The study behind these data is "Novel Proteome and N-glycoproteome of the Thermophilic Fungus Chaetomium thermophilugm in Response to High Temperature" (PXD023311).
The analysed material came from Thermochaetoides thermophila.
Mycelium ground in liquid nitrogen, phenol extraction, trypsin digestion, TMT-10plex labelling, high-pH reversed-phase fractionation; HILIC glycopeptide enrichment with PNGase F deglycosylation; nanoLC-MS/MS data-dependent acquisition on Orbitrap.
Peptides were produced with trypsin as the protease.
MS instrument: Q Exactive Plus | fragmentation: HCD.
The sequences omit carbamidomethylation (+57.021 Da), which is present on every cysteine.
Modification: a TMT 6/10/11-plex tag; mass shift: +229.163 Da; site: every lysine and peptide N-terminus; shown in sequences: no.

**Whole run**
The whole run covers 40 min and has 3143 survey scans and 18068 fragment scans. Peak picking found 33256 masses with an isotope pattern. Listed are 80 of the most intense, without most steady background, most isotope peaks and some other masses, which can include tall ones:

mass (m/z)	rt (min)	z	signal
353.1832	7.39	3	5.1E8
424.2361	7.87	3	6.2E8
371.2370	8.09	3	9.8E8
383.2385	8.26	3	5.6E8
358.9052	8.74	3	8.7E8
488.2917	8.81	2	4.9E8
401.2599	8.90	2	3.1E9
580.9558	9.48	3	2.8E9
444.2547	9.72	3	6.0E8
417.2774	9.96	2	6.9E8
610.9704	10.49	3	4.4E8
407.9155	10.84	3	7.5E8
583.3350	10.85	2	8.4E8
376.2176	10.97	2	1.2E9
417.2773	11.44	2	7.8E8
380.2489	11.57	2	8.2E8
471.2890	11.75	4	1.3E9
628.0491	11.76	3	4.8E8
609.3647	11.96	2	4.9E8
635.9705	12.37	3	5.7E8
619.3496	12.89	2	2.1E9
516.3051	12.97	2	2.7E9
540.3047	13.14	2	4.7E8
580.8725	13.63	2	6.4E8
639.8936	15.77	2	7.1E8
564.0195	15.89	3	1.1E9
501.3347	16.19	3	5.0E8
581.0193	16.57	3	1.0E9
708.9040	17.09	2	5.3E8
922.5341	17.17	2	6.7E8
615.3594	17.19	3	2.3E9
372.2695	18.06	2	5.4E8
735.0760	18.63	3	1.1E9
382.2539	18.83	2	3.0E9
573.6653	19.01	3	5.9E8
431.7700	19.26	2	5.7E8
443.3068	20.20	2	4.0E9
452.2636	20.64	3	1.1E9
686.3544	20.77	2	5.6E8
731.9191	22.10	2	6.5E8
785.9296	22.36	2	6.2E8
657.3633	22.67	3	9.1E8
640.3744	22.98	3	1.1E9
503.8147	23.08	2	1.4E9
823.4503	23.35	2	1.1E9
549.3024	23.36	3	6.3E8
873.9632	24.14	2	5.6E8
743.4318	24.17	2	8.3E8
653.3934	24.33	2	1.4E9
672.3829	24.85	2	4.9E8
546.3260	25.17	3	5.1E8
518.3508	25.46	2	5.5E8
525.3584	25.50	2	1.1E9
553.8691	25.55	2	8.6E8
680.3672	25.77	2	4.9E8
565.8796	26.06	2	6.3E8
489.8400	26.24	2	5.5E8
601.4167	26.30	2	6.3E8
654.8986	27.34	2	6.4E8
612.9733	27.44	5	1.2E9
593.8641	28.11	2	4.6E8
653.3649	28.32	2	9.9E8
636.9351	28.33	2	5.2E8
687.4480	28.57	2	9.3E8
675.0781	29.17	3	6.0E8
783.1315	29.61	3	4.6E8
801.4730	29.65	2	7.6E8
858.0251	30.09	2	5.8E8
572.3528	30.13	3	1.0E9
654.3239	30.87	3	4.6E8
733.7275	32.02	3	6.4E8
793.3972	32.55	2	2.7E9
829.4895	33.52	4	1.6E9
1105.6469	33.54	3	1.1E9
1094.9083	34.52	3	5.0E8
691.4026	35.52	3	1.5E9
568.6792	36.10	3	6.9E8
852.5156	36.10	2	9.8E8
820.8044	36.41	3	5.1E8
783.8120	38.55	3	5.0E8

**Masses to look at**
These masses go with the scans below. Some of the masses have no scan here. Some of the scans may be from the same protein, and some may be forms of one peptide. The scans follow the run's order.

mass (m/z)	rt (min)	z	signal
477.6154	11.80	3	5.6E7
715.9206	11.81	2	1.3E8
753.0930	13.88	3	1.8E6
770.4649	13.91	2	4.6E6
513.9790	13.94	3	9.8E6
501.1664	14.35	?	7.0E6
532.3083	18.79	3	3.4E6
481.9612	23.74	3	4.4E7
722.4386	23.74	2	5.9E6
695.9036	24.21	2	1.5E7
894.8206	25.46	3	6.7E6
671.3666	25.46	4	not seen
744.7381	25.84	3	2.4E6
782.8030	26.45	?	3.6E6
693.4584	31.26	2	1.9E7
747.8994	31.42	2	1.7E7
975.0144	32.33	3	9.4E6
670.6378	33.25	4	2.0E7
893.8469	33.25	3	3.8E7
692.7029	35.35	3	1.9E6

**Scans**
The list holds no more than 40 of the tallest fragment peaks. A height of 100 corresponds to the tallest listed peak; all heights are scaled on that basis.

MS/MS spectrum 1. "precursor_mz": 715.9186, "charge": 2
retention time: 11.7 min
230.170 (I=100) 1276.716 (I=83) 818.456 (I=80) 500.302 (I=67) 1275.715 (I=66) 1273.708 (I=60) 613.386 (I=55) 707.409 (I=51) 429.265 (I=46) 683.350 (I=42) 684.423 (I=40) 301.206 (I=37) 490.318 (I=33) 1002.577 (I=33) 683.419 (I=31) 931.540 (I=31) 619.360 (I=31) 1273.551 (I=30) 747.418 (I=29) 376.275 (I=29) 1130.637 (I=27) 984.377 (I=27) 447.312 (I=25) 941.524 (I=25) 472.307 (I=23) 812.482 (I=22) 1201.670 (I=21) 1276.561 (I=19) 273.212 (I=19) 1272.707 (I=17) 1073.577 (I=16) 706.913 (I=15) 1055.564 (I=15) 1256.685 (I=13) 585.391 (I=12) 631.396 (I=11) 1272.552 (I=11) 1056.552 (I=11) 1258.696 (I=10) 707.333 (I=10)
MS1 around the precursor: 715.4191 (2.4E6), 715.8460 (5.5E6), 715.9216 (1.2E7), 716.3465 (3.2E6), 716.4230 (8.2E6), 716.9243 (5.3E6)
Assigned peaks:
| m/z | ion |
|---|---|
| 230.170 | tag ion |
| 818.456 | y5+ |
| 500.302 | b3+ |
| 613.386 | b4+ |
| 707.409 | precursor-NH3++ |
| 429.265 | b2+ |
| 684.423 | b5+ |
| 301.206 | b1+ |
| 490.318 | y2+ |
| 1002.577 | y7+ |
| 931.540 | y6+ |
| 619.360 | y3+ |
| 747.418 | y4+ |
| 376.275 | y1+ |
| 1130.637 | y8+ |
| 941.524 | b7+ |
| 472.307 | a3+ |
| 812.482 | b6+ |
| 273.212 | a1+ |
| 706.913 | precursor-H2O++ |
| 1055.564 | b8+ |
| 585.391 | a4+ |
Suggested sequence: AQAIAQENK (very high)

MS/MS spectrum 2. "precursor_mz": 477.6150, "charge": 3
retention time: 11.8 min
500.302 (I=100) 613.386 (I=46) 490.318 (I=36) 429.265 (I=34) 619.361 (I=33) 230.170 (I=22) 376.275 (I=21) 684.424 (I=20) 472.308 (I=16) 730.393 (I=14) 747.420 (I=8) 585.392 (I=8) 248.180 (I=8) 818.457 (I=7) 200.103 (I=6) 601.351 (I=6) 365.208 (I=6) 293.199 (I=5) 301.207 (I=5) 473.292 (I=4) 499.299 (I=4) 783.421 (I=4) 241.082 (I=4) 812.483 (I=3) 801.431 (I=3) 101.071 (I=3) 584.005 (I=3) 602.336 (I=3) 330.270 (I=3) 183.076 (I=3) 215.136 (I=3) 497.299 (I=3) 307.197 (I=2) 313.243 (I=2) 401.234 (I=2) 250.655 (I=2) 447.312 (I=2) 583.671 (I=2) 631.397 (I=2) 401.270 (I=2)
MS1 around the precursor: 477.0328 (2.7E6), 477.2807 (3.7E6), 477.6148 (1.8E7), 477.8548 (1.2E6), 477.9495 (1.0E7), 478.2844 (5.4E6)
Same neutral mass as scan 1, at another charge and at about the same time. Shared peaks include that scan's b4+, b5+, b6+, y1+, y2+, y3+, y4+ and y5+.
Assigned peaks:
| m/z | ion |
|---|---|
| 500.302 | b3+ |
| 613.386 | b4+ |
| 490.318 | y2+ |
| 429.265 | b2+ |
| 619.361 | y3+ |
| 230.170 | tag ion |
| 376.275 | y1+ |
| 684.424 | b5+ |
| 472.308 | a3+ |
| 730.393 | y4-NH3+ |
| 747.420 | y4+ |
| 585.392 | a4+ |
| 818.457 | y5+ |
| 200.103 | internal QA |
| 601.351 | y3-H2O+ |
| 365.208 | y4-H2O++ |
| 301.207 | b1+ |
| 473.292 | y2-NH3+ |
| 812.483 | b6+ |
| 801.431 | y5-NH3+ |
| 101.071 | immonium Q |
| 602.336 | y3-NH3+ |
| 401.270 | a2+ |
Suggested sequence: AQAIAQENK (very high)

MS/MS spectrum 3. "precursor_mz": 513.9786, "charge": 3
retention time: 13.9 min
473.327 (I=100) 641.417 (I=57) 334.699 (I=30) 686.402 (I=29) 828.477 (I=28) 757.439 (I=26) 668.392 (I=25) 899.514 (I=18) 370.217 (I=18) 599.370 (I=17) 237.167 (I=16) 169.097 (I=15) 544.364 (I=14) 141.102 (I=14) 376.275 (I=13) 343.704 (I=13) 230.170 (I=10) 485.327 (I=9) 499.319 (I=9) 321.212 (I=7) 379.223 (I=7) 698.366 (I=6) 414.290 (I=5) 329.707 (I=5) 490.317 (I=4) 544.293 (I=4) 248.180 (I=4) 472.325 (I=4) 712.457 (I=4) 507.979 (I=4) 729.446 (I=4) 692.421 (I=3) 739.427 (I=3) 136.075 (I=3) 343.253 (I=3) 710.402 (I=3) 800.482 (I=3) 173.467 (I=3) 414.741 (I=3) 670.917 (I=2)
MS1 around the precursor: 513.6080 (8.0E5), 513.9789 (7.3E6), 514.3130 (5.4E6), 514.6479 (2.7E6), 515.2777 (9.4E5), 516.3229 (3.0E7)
Assigned peaks:
| m/z | ion |
|---|---|
| 473.327 | y2+ |
| 641.417 | y4+ |
| 686.402 | b5+ |
| 828.477 | b7+ |
| 757.439 | b6+ |
| 668.392 | b5-H2O+ |
| 899.514 | b8+ |
| 599.370 | b4+ |
| 237.167 | y2++ |
| 169.097 | internal AP |
| 544.364 | y3+ |
| 141.102 | internal AP-CO |
| 376.275 | y1+ |
| 230.170 | tag ion |
| 485.327 | b3+ |
| 321.212 | y4++ |
| 414.290 | b2+ |
| 712.457 | y5+ |
| 507.979 | precursor-H2O+++ |
| 729.446 | a6+ |
| 739.427 | b6-H2O+ |
| 343.253 | b1+ |
| 800.482 | a7+ |
Suggested sequence: LAANSAAAPAPK (very high)

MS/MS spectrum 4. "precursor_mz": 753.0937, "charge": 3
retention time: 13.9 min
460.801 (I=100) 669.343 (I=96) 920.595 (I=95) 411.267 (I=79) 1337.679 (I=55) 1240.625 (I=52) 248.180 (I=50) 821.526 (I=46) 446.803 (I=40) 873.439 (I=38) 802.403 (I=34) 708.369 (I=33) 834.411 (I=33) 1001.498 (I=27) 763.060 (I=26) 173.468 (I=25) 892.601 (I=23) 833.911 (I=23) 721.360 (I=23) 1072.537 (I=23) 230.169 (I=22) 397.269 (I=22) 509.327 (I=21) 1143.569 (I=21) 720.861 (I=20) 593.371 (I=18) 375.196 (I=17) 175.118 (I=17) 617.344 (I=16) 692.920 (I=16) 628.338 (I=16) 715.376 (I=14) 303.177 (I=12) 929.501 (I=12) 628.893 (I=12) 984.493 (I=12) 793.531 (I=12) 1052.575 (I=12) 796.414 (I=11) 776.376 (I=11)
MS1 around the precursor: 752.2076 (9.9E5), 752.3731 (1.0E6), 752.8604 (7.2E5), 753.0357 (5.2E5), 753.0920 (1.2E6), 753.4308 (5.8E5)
Assigned peaks:
| m/z | ion |
|---|---|
| 460.801 | b4++ |
| 669.343 | y13++ |
| 920.595 | b4+ |
| 411.267 | b3++ |
| 1337.679 | y13+ |
| 1240.625 | y12+ |
| 821.526 | b3+ |
| 873.439 | y8+ |
| 802.403 | y7+ |
| 1001.498 | y9+ |
| 892.601 | a4+ |
| 1072.537 | y10+ |
| 230.169 | tag ion |
| 509.327 | b5++ |
| 1143.569 | y11+ |
| 593.371 | b7++ |
| 175.118 | y1+ |
| 692.920 | b9++ |
| 628.338 | y5+ |
| 715.376 | y6+ |
| 303.177 | y2+ |
| 628.893 | b8++ |
| 793.531 | a3+ |
Suggested sequence: KAYVPPAAQASSPVEQR (very high)

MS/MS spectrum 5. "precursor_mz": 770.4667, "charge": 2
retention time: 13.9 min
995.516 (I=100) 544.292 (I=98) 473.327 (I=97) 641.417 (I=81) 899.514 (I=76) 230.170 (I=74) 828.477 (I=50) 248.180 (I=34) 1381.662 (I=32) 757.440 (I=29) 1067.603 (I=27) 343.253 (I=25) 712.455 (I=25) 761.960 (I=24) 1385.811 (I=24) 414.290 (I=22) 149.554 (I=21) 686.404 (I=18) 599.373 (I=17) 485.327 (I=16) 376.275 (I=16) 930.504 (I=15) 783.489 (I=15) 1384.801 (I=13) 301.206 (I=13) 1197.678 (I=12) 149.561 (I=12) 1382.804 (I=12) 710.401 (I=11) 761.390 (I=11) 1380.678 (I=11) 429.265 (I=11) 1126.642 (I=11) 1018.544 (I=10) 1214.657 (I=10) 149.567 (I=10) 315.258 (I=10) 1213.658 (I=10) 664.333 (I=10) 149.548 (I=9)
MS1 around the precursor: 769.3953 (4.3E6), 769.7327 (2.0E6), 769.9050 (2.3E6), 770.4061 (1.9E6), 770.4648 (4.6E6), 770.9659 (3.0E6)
The same neutral mass as scan 3, at another charge and at about the same time. Shared peaks include scan 3's b5+, b6+, b7+, b8+, y1+, y2+, y4+ and y5+.
Assigned peaks:
| m/z | ion |
|---|---|
| 473.327 | y2+ |
| 641.417 | y4+ |
| 899.514 | b8+ |
| 230.170 | tag ion |
| 828.477 | b7+ |
| 757.440 | b6+ |
| 1067.603 | b10+ |
| 343.253 | b1+ |
| 712.455 | y5+ |
| 414.290 | b2+ |
| 686.404 | b5+ |
| 599.373 | b4+ |
| 485.327 | b3+ |
| 376.275 | y1+ |
| 783.489 | y6+ |
| 1197.678 | y11+ |
| 1126.642 | y10+ |
| 315.258 | a1+ |
Suggested sequence: LAANSAAAPAPK (very high)

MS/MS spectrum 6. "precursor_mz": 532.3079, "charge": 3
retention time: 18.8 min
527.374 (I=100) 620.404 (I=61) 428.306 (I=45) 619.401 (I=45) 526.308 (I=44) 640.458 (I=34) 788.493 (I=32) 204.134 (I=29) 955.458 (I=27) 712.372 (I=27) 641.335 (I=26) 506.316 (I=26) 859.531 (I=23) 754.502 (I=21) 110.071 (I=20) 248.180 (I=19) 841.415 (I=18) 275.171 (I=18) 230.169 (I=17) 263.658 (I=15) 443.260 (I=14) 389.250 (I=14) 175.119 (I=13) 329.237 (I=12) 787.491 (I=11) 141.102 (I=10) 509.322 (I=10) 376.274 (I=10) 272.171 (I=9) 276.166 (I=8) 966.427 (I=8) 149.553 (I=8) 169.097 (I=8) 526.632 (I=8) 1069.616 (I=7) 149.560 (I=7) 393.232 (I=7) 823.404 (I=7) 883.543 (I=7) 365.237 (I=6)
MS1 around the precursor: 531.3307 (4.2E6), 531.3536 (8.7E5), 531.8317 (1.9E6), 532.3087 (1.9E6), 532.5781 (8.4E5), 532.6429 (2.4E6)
Assigned peaks:
| m/z | ion |
|---|---|
| 527.374 | b3+ |
| 428.306 | b2+ |
| 526.308 | y4+ |
| 640.458 | b4+ |
| 955.458 | y8+ |
| 712.372 | y6+ |
| 641.335 | y5+ |
| 754.502 | b5+ |
| 110.071 | immonium H |
| 841.415 | y7+ |
| 230.169 | tag ion |
| 263.658 | y4++ |
| 389.250 | y3+ |
| 175.119 | y1+ |
| 329.237 | b1+ |
| 276.166 | y2+ |
| 526.632 | precursor-NH3+++ |
| 1069.616 | b8+ |
| 823.404 | y7-H2O+ |
| 883.543 | b6+ |
Suggested sequence: VVVINEADHLTR (very high)

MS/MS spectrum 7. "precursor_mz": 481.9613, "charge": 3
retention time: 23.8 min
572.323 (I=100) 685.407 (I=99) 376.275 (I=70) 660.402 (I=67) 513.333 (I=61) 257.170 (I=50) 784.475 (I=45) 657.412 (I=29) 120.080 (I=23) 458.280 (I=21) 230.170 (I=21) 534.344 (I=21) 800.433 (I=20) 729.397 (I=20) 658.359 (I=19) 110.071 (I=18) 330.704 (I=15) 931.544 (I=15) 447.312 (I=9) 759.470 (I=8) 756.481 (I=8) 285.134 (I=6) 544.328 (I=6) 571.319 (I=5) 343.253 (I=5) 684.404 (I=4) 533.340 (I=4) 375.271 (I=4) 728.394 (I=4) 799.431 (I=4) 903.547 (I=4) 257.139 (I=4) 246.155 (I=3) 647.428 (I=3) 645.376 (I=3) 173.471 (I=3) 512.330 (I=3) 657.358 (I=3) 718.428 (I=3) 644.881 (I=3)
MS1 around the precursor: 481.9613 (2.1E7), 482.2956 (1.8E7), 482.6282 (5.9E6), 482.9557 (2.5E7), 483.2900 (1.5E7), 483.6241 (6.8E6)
Assigned peaks:
| m/z | ion |
|---|---|
| 572.323 | b3+ |
| 685.407 | b4+ |
| 376.275 | y1+ |
| 660.402 | y3+ |
| 513.333 | y2+ |
| 257.170 | y2++ |
| 784.475 | b5+ |
| 657.412 | a4+ |
| 120.080 | immonium F |
| 458.280 | b2+ |
| 230.170 | tag ion |
| 110.071 | immonium H |
| 330.704 | y3++ |
| 931.544 | b6+ |
| 759.470 | y4+ |
| 756.481 | a5+ |
| 285.134 | internal FH |
| 544.328 | a3+ |
| 343.253 | b1+ |
| 903.547 | a6+ |
| 257.139 | internal FH-CO |
Suggested sequence: IDNLVFHK (very high)
Apparently also in the isolation window: EAIDAALSAK, 3+, precursor 482.96. Ions: y2+ 447.312, y3+ 534.344, y4+ 647.428, b4+ 658.359, b5+ 729.397, b6+ 800.433

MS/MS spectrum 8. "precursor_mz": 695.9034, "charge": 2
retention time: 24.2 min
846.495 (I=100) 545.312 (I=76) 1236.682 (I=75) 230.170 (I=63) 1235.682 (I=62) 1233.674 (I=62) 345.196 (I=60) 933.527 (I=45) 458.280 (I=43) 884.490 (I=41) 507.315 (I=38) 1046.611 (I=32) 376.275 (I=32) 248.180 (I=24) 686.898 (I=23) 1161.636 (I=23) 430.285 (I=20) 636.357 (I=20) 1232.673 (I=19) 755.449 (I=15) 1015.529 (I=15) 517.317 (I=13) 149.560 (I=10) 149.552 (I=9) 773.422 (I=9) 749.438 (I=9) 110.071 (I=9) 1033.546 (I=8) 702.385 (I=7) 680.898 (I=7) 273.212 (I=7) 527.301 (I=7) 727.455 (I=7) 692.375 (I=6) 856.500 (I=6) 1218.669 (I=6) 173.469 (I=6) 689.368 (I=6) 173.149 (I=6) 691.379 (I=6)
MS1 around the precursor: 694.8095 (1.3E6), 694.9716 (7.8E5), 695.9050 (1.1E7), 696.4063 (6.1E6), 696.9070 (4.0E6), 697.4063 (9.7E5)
Assigned peaks:
| m/z | ion |
|---|---|
| 846.495 | y5+ |
| 545.312 | b3+ |
| 230.170 | tag ion |
| 345.196 | b1+ |
| 933.527 | y6+ |
| 458.280 | b2+ |
| 884.490 | b6+ |
| 507.315 | y2+ |
| 1046.611 | y7+ |
| 376.275 | y1+ |
| 686.898 | precursor-H2O++ |
| 430.285 | a2+ |
| 636.357 | y3+ |
| 755.449 | b5+ |
| 1015.529 | b7+ |
| 517.317 | a3+ |
| 749.438 | y4+ |
| 527.301 | b3-H2O+ |
| 727.455 | a5+ |
| 856.500 | a6+ |
Suggested sequence: DLSPLEMK (very high)

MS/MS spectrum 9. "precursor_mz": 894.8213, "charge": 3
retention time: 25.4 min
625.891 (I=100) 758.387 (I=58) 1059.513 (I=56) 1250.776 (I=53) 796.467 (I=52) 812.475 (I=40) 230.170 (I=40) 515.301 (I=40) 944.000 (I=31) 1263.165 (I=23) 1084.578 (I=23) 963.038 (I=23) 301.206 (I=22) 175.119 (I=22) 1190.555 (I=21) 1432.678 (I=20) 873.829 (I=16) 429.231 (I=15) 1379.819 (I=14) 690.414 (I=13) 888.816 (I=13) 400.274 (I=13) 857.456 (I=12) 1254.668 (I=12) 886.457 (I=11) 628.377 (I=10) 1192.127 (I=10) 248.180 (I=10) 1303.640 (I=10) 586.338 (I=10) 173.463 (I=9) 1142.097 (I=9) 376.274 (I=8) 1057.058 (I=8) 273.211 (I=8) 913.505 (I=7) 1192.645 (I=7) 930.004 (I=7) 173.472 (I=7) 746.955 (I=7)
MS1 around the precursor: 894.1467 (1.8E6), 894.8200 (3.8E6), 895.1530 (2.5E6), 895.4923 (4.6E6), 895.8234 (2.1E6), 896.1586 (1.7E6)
Assigned peaks:
| m/z | ion |
|---|---|
| 625.891 | y10++ |
| 758.387 | b6+ |
| 1059.513 | b9+ |
| 1250.776 | y10+ |
| 796.467 | y8+ |
| 812.475 | y13++ |
| 230.170 | tag ion |
| 515.301 | b3+ |
| 944.000 | b14++ |
| 1084.578 | y19++ |
| 963.038 | y16++ |
| 301.206 | b1+ |
| 175.119 | y1+ |
| 1190.555 | b10+ |
| 1432.678 | b12+ |
| 1379.819 | y11+ |
| 690.414 | y11++ |
| 888.816 | precursor-H2O+++ |
| 400.274 | b2+ |
| 857.456 | b7+ |
| 1254.668 | b21++ |
| 628.377 | y6+ |
| 1303.640 | b11+ |
| 586.338 | b4+ |
| 1142.097 | y20++ |
| 273.211 | a1+ |
| 913.505 | y15++ |
| 746.955 | y12++ |
Suggested sequence: AVDAGDVSDMLEPKPAGPSVLR (very high)

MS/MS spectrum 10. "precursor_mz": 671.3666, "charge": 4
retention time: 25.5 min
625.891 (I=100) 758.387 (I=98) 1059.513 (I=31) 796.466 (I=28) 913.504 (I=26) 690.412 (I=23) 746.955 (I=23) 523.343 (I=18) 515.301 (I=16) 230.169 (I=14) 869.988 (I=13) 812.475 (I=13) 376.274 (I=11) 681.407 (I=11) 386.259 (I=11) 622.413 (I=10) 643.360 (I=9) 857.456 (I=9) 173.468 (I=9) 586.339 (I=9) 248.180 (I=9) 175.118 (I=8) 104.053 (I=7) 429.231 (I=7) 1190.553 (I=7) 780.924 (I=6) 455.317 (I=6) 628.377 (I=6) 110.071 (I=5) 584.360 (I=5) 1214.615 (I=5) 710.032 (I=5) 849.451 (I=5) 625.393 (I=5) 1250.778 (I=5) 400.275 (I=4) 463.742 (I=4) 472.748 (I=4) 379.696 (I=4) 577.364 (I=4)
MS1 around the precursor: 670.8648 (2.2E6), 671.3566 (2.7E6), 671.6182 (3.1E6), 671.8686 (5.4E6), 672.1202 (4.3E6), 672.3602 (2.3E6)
The same neutral mass as scan 9, in a different charge state and at about the same time. Shared peaks include scan 9's y6+, y8+, y10+, y10++, y11++, y12++, y13++ and y15++.
Assigned peaks:
| m/z | ion |
|---|---|
| 625.891 | y10++ |
| 758.387 | b6+ |
| 1059.513 | b9+ |
| 796.466 | y8+ |
| 913.504 | y15++ |
| 690.412 | y11++ |
| 746.955 | y12++ |
| 515.301 | b3+ |
| 230.169 | tag ion |
| 869.988 | y14++ |
| 812.475 | y13++ |
| 681.407 | y7-H2O+ |
| 643.360 | b5+ |
| 857.456 | b7+ |
| 586.339 | b4+ |
| 175.118 | y1+ |
| 104.053 | immonium M |
| 1190.553 | b10+ |
| 455.317 | internal PK |
| 628.377 | y6+ |
| 584.360 | internal EPK |
| 1250.778 | y10+ |
| 400.275 | b2+ |
| 577.364 | y9++ |
Suggested sequence: AVDAGDVSDMLEPKPAGPSVLR (very high)

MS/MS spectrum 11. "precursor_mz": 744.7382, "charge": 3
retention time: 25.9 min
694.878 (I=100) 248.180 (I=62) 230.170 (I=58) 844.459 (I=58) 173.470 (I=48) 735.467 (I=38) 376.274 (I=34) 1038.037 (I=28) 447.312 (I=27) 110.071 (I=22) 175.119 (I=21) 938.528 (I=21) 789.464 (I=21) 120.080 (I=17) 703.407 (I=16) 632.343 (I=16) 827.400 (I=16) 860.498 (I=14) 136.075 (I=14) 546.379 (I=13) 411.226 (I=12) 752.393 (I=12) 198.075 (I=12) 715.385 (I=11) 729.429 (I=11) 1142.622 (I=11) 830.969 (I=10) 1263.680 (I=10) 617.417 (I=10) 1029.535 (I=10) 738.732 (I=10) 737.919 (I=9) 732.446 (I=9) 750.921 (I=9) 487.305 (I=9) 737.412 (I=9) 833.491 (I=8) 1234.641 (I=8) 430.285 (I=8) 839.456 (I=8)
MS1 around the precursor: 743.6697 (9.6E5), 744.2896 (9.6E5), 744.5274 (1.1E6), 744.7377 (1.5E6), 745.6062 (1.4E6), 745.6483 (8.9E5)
Assigned peaks:
| m/z | ion |
|---|---|
| 694.878 | y10++ |
| 230.170 | tag ion |
| 844.459 | b6+ |
| 175.119 | y1+ |
| 120.080 | immonium F |
| 703.407 | b9++ |
| 827.400 | y7+ |
| 136.075 | immonium Y |
| 752.393 | y11++ |
| 729.429 | b5+ |
| 830.969 | b12++ |
| 738.732 | precursor-H2O+++ |
| 487.305 | b3+ |
| 430.285 | b2+ |
Suggested sequence: SIGLEN[+0.9840]FGKPTGFYSR (high)

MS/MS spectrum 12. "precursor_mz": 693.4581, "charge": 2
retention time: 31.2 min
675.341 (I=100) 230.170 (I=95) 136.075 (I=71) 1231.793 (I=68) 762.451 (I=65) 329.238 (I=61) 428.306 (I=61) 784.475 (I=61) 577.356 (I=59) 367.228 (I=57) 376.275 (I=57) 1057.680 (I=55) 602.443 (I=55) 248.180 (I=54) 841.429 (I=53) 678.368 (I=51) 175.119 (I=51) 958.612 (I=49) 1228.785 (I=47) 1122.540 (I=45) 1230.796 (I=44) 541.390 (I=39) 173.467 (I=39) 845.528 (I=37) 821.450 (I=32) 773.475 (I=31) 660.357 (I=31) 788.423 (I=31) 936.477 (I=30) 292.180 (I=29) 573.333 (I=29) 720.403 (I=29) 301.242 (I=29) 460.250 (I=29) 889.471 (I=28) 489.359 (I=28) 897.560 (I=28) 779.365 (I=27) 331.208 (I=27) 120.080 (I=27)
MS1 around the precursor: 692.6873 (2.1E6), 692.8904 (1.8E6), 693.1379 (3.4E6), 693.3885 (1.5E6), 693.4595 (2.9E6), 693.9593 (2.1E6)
Assigned peaks:
| m/z | ion |
|---|---|
| 230.170 | tag ion |
| 329.238 | b1+ |
| 428.306 | b2+ |
| 784.475 | b5+ |
| 376.275 | y1+ |
| 1057.680 | y7+ |
| 602.443 | y3+ |
| 958.612 | y6+ |
| 541.390 | b3+ |
| 845.528 | y5+ |
| 301.242 | a1+ |
| 489.359 | y2+ |
| 897.560 | b6+ |
Suggested sequence: VVIQDLLK (very high)
Apparently also in the isolation window: M[+15.9949]ISTYLGEDTFLEGVR, 3+, precursor 692.69. Ions: y1+ 175.119, y3+ 331.208, y4+ 460.250, y5+ 573.333, b4+ 678.368, y6+ 720.403, y7+ 821.450, b5+ 841.429, y8+ 936.477, y10+ 1122.540

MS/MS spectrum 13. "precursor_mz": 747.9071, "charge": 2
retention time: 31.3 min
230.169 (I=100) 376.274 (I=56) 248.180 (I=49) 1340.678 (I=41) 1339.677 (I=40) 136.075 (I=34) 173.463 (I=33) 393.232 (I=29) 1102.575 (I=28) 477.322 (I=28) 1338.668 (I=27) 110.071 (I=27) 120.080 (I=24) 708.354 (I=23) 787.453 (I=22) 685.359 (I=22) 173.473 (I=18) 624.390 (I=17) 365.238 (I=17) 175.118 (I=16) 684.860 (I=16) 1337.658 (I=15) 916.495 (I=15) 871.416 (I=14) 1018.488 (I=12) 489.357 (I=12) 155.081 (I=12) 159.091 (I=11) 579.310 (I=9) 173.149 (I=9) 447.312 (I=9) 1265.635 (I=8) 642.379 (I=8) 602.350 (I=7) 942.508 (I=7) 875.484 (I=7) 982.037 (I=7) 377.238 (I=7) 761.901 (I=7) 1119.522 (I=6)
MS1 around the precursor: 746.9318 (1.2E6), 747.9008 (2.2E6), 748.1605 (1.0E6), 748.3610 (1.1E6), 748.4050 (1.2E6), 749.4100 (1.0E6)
Assigned peaks:
| m/z | ion |
|---|---|
| 230.169 | tag ion |
| 376.274 | y1+ |
| 136.075 | immonium Y |
| 393.232 | b1+ |
| 1102.575 | y6+ |
| 477.322 | y2+ |
| 120.080 | immonium F |
| 708.354 | b3+ |
| 787.453 | y4+ |
| 624.390 | y3+ |
| 365.238 | a1+ |
| 916.495 | y5+ |
| 871.416 | b4+ |
| 1018.488 | b5+ |
| 159.091 | immonium W |
| 579.310 | b2+ |
| 1119.522 | b6+ |
Suggested sequence: YWEYFTK (very high)

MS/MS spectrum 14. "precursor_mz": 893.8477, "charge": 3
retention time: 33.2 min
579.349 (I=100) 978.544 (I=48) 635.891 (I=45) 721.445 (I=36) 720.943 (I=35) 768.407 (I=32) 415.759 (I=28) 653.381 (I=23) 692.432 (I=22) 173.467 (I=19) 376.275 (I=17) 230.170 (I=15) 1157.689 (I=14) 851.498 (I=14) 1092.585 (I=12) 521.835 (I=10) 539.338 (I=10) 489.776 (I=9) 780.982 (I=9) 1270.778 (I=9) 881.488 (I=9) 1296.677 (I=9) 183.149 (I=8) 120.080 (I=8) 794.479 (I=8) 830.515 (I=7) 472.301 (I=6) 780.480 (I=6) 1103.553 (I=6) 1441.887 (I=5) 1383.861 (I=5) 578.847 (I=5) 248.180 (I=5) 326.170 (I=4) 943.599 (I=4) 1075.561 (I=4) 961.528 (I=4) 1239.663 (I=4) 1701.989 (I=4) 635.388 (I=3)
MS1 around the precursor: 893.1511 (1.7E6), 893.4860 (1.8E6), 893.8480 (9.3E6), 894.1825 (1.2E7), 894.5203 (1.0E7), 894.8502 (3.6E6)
Assigned peaks:
| m/z | ion |
|---|---|
| 579.349 | b6++ |
| 978.544 | y6+ |
| 635.891 | b7++ |
| 721.445 | b9++ 13C |
| 720.943 | b9++ |
| 768.407 | y4+ |
| 415.759 | b3++ |
| 653.381 | y3+ |
| 692.432 | b8++ |
| 376.275 | y1+ |
| 230.170 | tag ion |
| 1157.689 | b6+ |
| 851.498 | b11++ |
| 1092.585 | y7+ |
| 521.835 | b5++ |
| 539.338 | y2+ |
| 489.776 | y6++ |
| 1270.778 | b7+ |
| 881.488 | y5+ |
| 1296.677 | y9+ |
| 120.080 | immonium F |
| 794.479 | b10++ |
| 830.515 | b3+ |
| 472.301 | b4++ |
| 1383.861 | b8+ |
| 326.170 | internal PID |
| 943.599 | b4+ |
| 1075.561 | y7-NH3+ |
| 1239.663 | y8+ |
| 1701.989 | b11+ |
Suggested sequence: KQDIVDLLGFNPIDNYK (very high)

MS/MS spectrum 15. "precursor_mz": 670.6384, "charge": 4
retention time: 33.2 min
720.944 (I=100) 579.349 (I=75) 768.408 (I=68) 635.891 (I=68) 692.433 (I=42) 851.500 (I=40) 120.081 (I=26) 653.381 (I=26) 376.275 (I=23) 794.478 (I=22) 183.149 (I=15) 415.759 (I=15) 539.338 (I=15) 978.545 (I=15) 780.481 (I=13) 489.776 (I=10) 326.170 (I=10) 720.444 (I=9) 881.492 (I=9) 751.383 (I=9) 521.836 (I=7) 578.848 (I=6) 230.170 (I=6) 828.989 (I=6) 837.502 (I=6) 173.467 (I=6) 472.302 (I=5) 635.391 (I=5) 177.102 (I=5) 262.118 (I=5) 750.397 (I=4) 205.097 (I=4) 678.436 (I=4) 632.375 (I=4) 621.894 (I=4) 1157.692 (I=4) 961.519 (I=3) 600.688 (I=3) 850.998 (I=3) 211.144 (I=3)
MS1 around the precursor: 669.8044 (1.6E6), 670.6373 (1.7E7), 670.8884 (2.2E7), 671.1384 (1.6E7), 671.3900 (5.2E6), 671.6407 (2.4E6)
The same neutral mass as scan 14, at another charge and at about the same time. Recurring here: scan 14's b11++, y1+, y2+, y3+, y4+, y5+, y6+ and y6++.
Assigned peaks:
| m/z | ion |
|---|---|
| 720.944 | b9++ |
| 579.349 | b6++ |
| 768.408 | y4+ |
| 635.891 | b7++ |
| 692.433 | b8++ |
| 851.500 | b11++ |
| 120.081 | immonium F |
| 653.381 | y3+ |
| 376.275 | y1+ |
| 794.478 | b10++ |
| 183.149 | internal PI-CO |
| 415.759 | b3++ |
| 539.338 | y2+ |
| 978.545 | y6+ |
| 489.776 | y6++ |
| 326.170 | internal PID |
| 881.492 | y5+ |
| 751.383 | y4-NH3+ |
| 521.836 | b5++ |
| 230.170 | tag ion |
| 472.302 | b4++ |
| 177.102 | internal GF-CO |
| 262.118 | internal FN |
| 750.397 | y4-H2O+ |
| 205.097 | internal GF |
| 1157.692 | b6+ |
| 961.519 | y6-NH3+ |
| 211.144 | internal PI |
Suggested sequence: KQDIVDLLGFNPIDNYK (very high)

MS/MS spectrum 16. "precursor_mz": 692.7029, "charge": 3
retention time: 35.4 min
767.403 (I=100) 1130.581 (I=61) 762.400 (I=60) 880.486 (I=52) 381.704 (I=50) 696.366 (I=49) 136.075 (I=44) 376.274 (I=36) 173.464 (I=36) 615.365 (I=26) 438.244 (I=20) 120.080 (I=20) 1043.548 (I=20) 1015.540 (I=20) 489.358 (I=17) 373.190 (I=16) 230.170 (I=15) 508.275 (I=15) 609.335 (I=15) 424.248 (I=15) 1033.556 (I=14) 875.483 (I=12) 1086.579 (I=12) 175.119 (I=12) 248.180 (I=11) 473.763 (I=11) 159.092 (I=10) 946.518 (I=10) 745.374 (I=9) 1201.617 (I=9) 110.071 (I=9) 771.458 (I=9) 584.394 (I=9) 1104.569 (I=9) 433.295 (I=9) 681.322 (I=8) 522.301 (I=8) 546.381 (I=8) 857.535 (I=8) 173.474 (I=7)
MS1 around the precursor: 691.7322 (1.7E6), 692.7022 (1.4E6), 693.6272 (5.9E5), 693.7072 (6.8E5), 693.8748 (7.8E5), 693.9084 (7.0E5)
Assigned peaks:
| m/z | ion |
|---|---|
| 1130.581 | y9+ |
| 136.075 | immonium Y |
| 120.080 | immonium F |
| 1043.548 | y8+ |
| 1015.540 | b7-H2O+ |
| 230.170 | tag ion |
| 508.275 | b7-H2O++ |
| 609.335 | b9++ |
| 1033.556 | b7+ |
| 1086.579 | b8-H2O+ |
| 175.119 | y1+ |
| 473.763 | b6++ |
| 946.518 | b6+ |
| 1104.569 | b8+ |
Suggested sequence: AMRSRDSAIYNFFLR (very low)

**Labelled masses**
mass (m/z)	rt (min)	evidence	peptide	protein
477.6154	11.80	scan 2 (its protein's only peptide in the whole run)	AQAIAQENK	methylcrotonoyl-CoA carboxylase (G0S1E6) (rests on one peptide)
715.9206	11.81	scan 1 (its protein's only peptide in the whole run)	AQAIAQENK	methylcrotonoyl-CoA carboxylase (G0S1E6) (rests on one peptide)
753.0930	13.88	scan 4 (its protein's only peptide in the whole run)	KAYVPPAAQASSPVEQR	Serine/threonine-protein kinase-like protein (G0SC09) (rests on one peptide)
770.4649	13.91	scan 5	LAANSAAAPAPK	Uncharacterized protein (G0SEY3)
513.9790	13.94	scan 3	LAANSAAAPAPK	Uncharacterized protein (G0SEY3)
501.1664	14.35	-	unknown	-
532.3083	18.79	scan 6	VVVINEADHLTR	Replication factor C subunit 5 (G0S1J1)
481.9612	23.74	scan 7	IDNLVFHK	Aminoglycoside phosphotransferase domain-containing protein (G0RZI3)
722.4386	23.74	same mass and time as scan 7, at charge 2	IDNLVFHK	Aminoglycoside phosphotransferase domain-containing protein (G0RZI3)
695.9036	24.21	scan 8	DLSPLEMK	Uncharacterized protein (G0SDL5)
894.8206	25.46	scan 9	AVDAGDVSDMLEPKPAGPSVLR	Uncharacterized protein (G0SEY3)
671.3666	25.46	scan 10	AVDAGDVSDMLEPKPAGPSVLR	Uncharacterized protein (G0SEY3)
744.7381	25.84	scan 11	SIGLEN[+0.9840]FGKPTGFYSR	Aminoglycoside phosphotransferase domain-containing protein (G0RZI3)
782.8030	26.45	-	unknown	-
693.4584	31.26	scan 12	VVIQDLLK	Replication factor C subunit 5 (G0S1J1)
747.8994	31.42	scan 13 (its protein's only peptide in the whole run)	YWEYFTK	Pentatricopeptide repeat-containing protein (G0SFP2) (rests on one peptide)
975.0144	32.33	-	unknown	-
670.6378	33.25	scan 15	KQDIVDLLGFNPIDNYK	Uncharacterized protein (G0SDL5)
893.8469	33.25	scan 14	KQDIVDLLGFNPIDNYK	Uncharacterized protein (G0SDL5)
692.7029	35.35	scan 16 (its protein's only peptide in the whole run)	AMRSRDSAIYNFFLR (only a guess)	Glucose-methanol-choline oxidoreductase N-terminal domain-containing protein (G0SG15), if the peptide is right (rests on one peptide)

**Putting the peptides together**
- Scans 3, 5, 9 and 10: 2 peptides of Uncharacterized protein (CTHT_0060120, G0SEY3, Chaetomium thermophilum). These scans cover residues 171-192 and 390-401 of its 432 residues.
- Scans 6 and 12: 2 peptides of Replication factor C subunit 5 (CTHT_0013780, G0S1J1, Chaetomium thermophilum). These scans cover residues 106-113 and 131-142 of its 352 residues.
- Scans 7 and 11: 2 peptides of Aminoglycoside phosphotransferase domain-containing protein (CTHT_0003060, G0RZI3, Chaetomium thermophilum). These scans cover residues 150-165 and 222-229 of its 406 residues.
- Scans 8, 14 and 15: 2 peptides of Uncharacterized protein (CTHT_0052210, G0SDL5, Chaetomium thermophilum). These scans cover residues 129-136 and 145-161 of its 174 residues.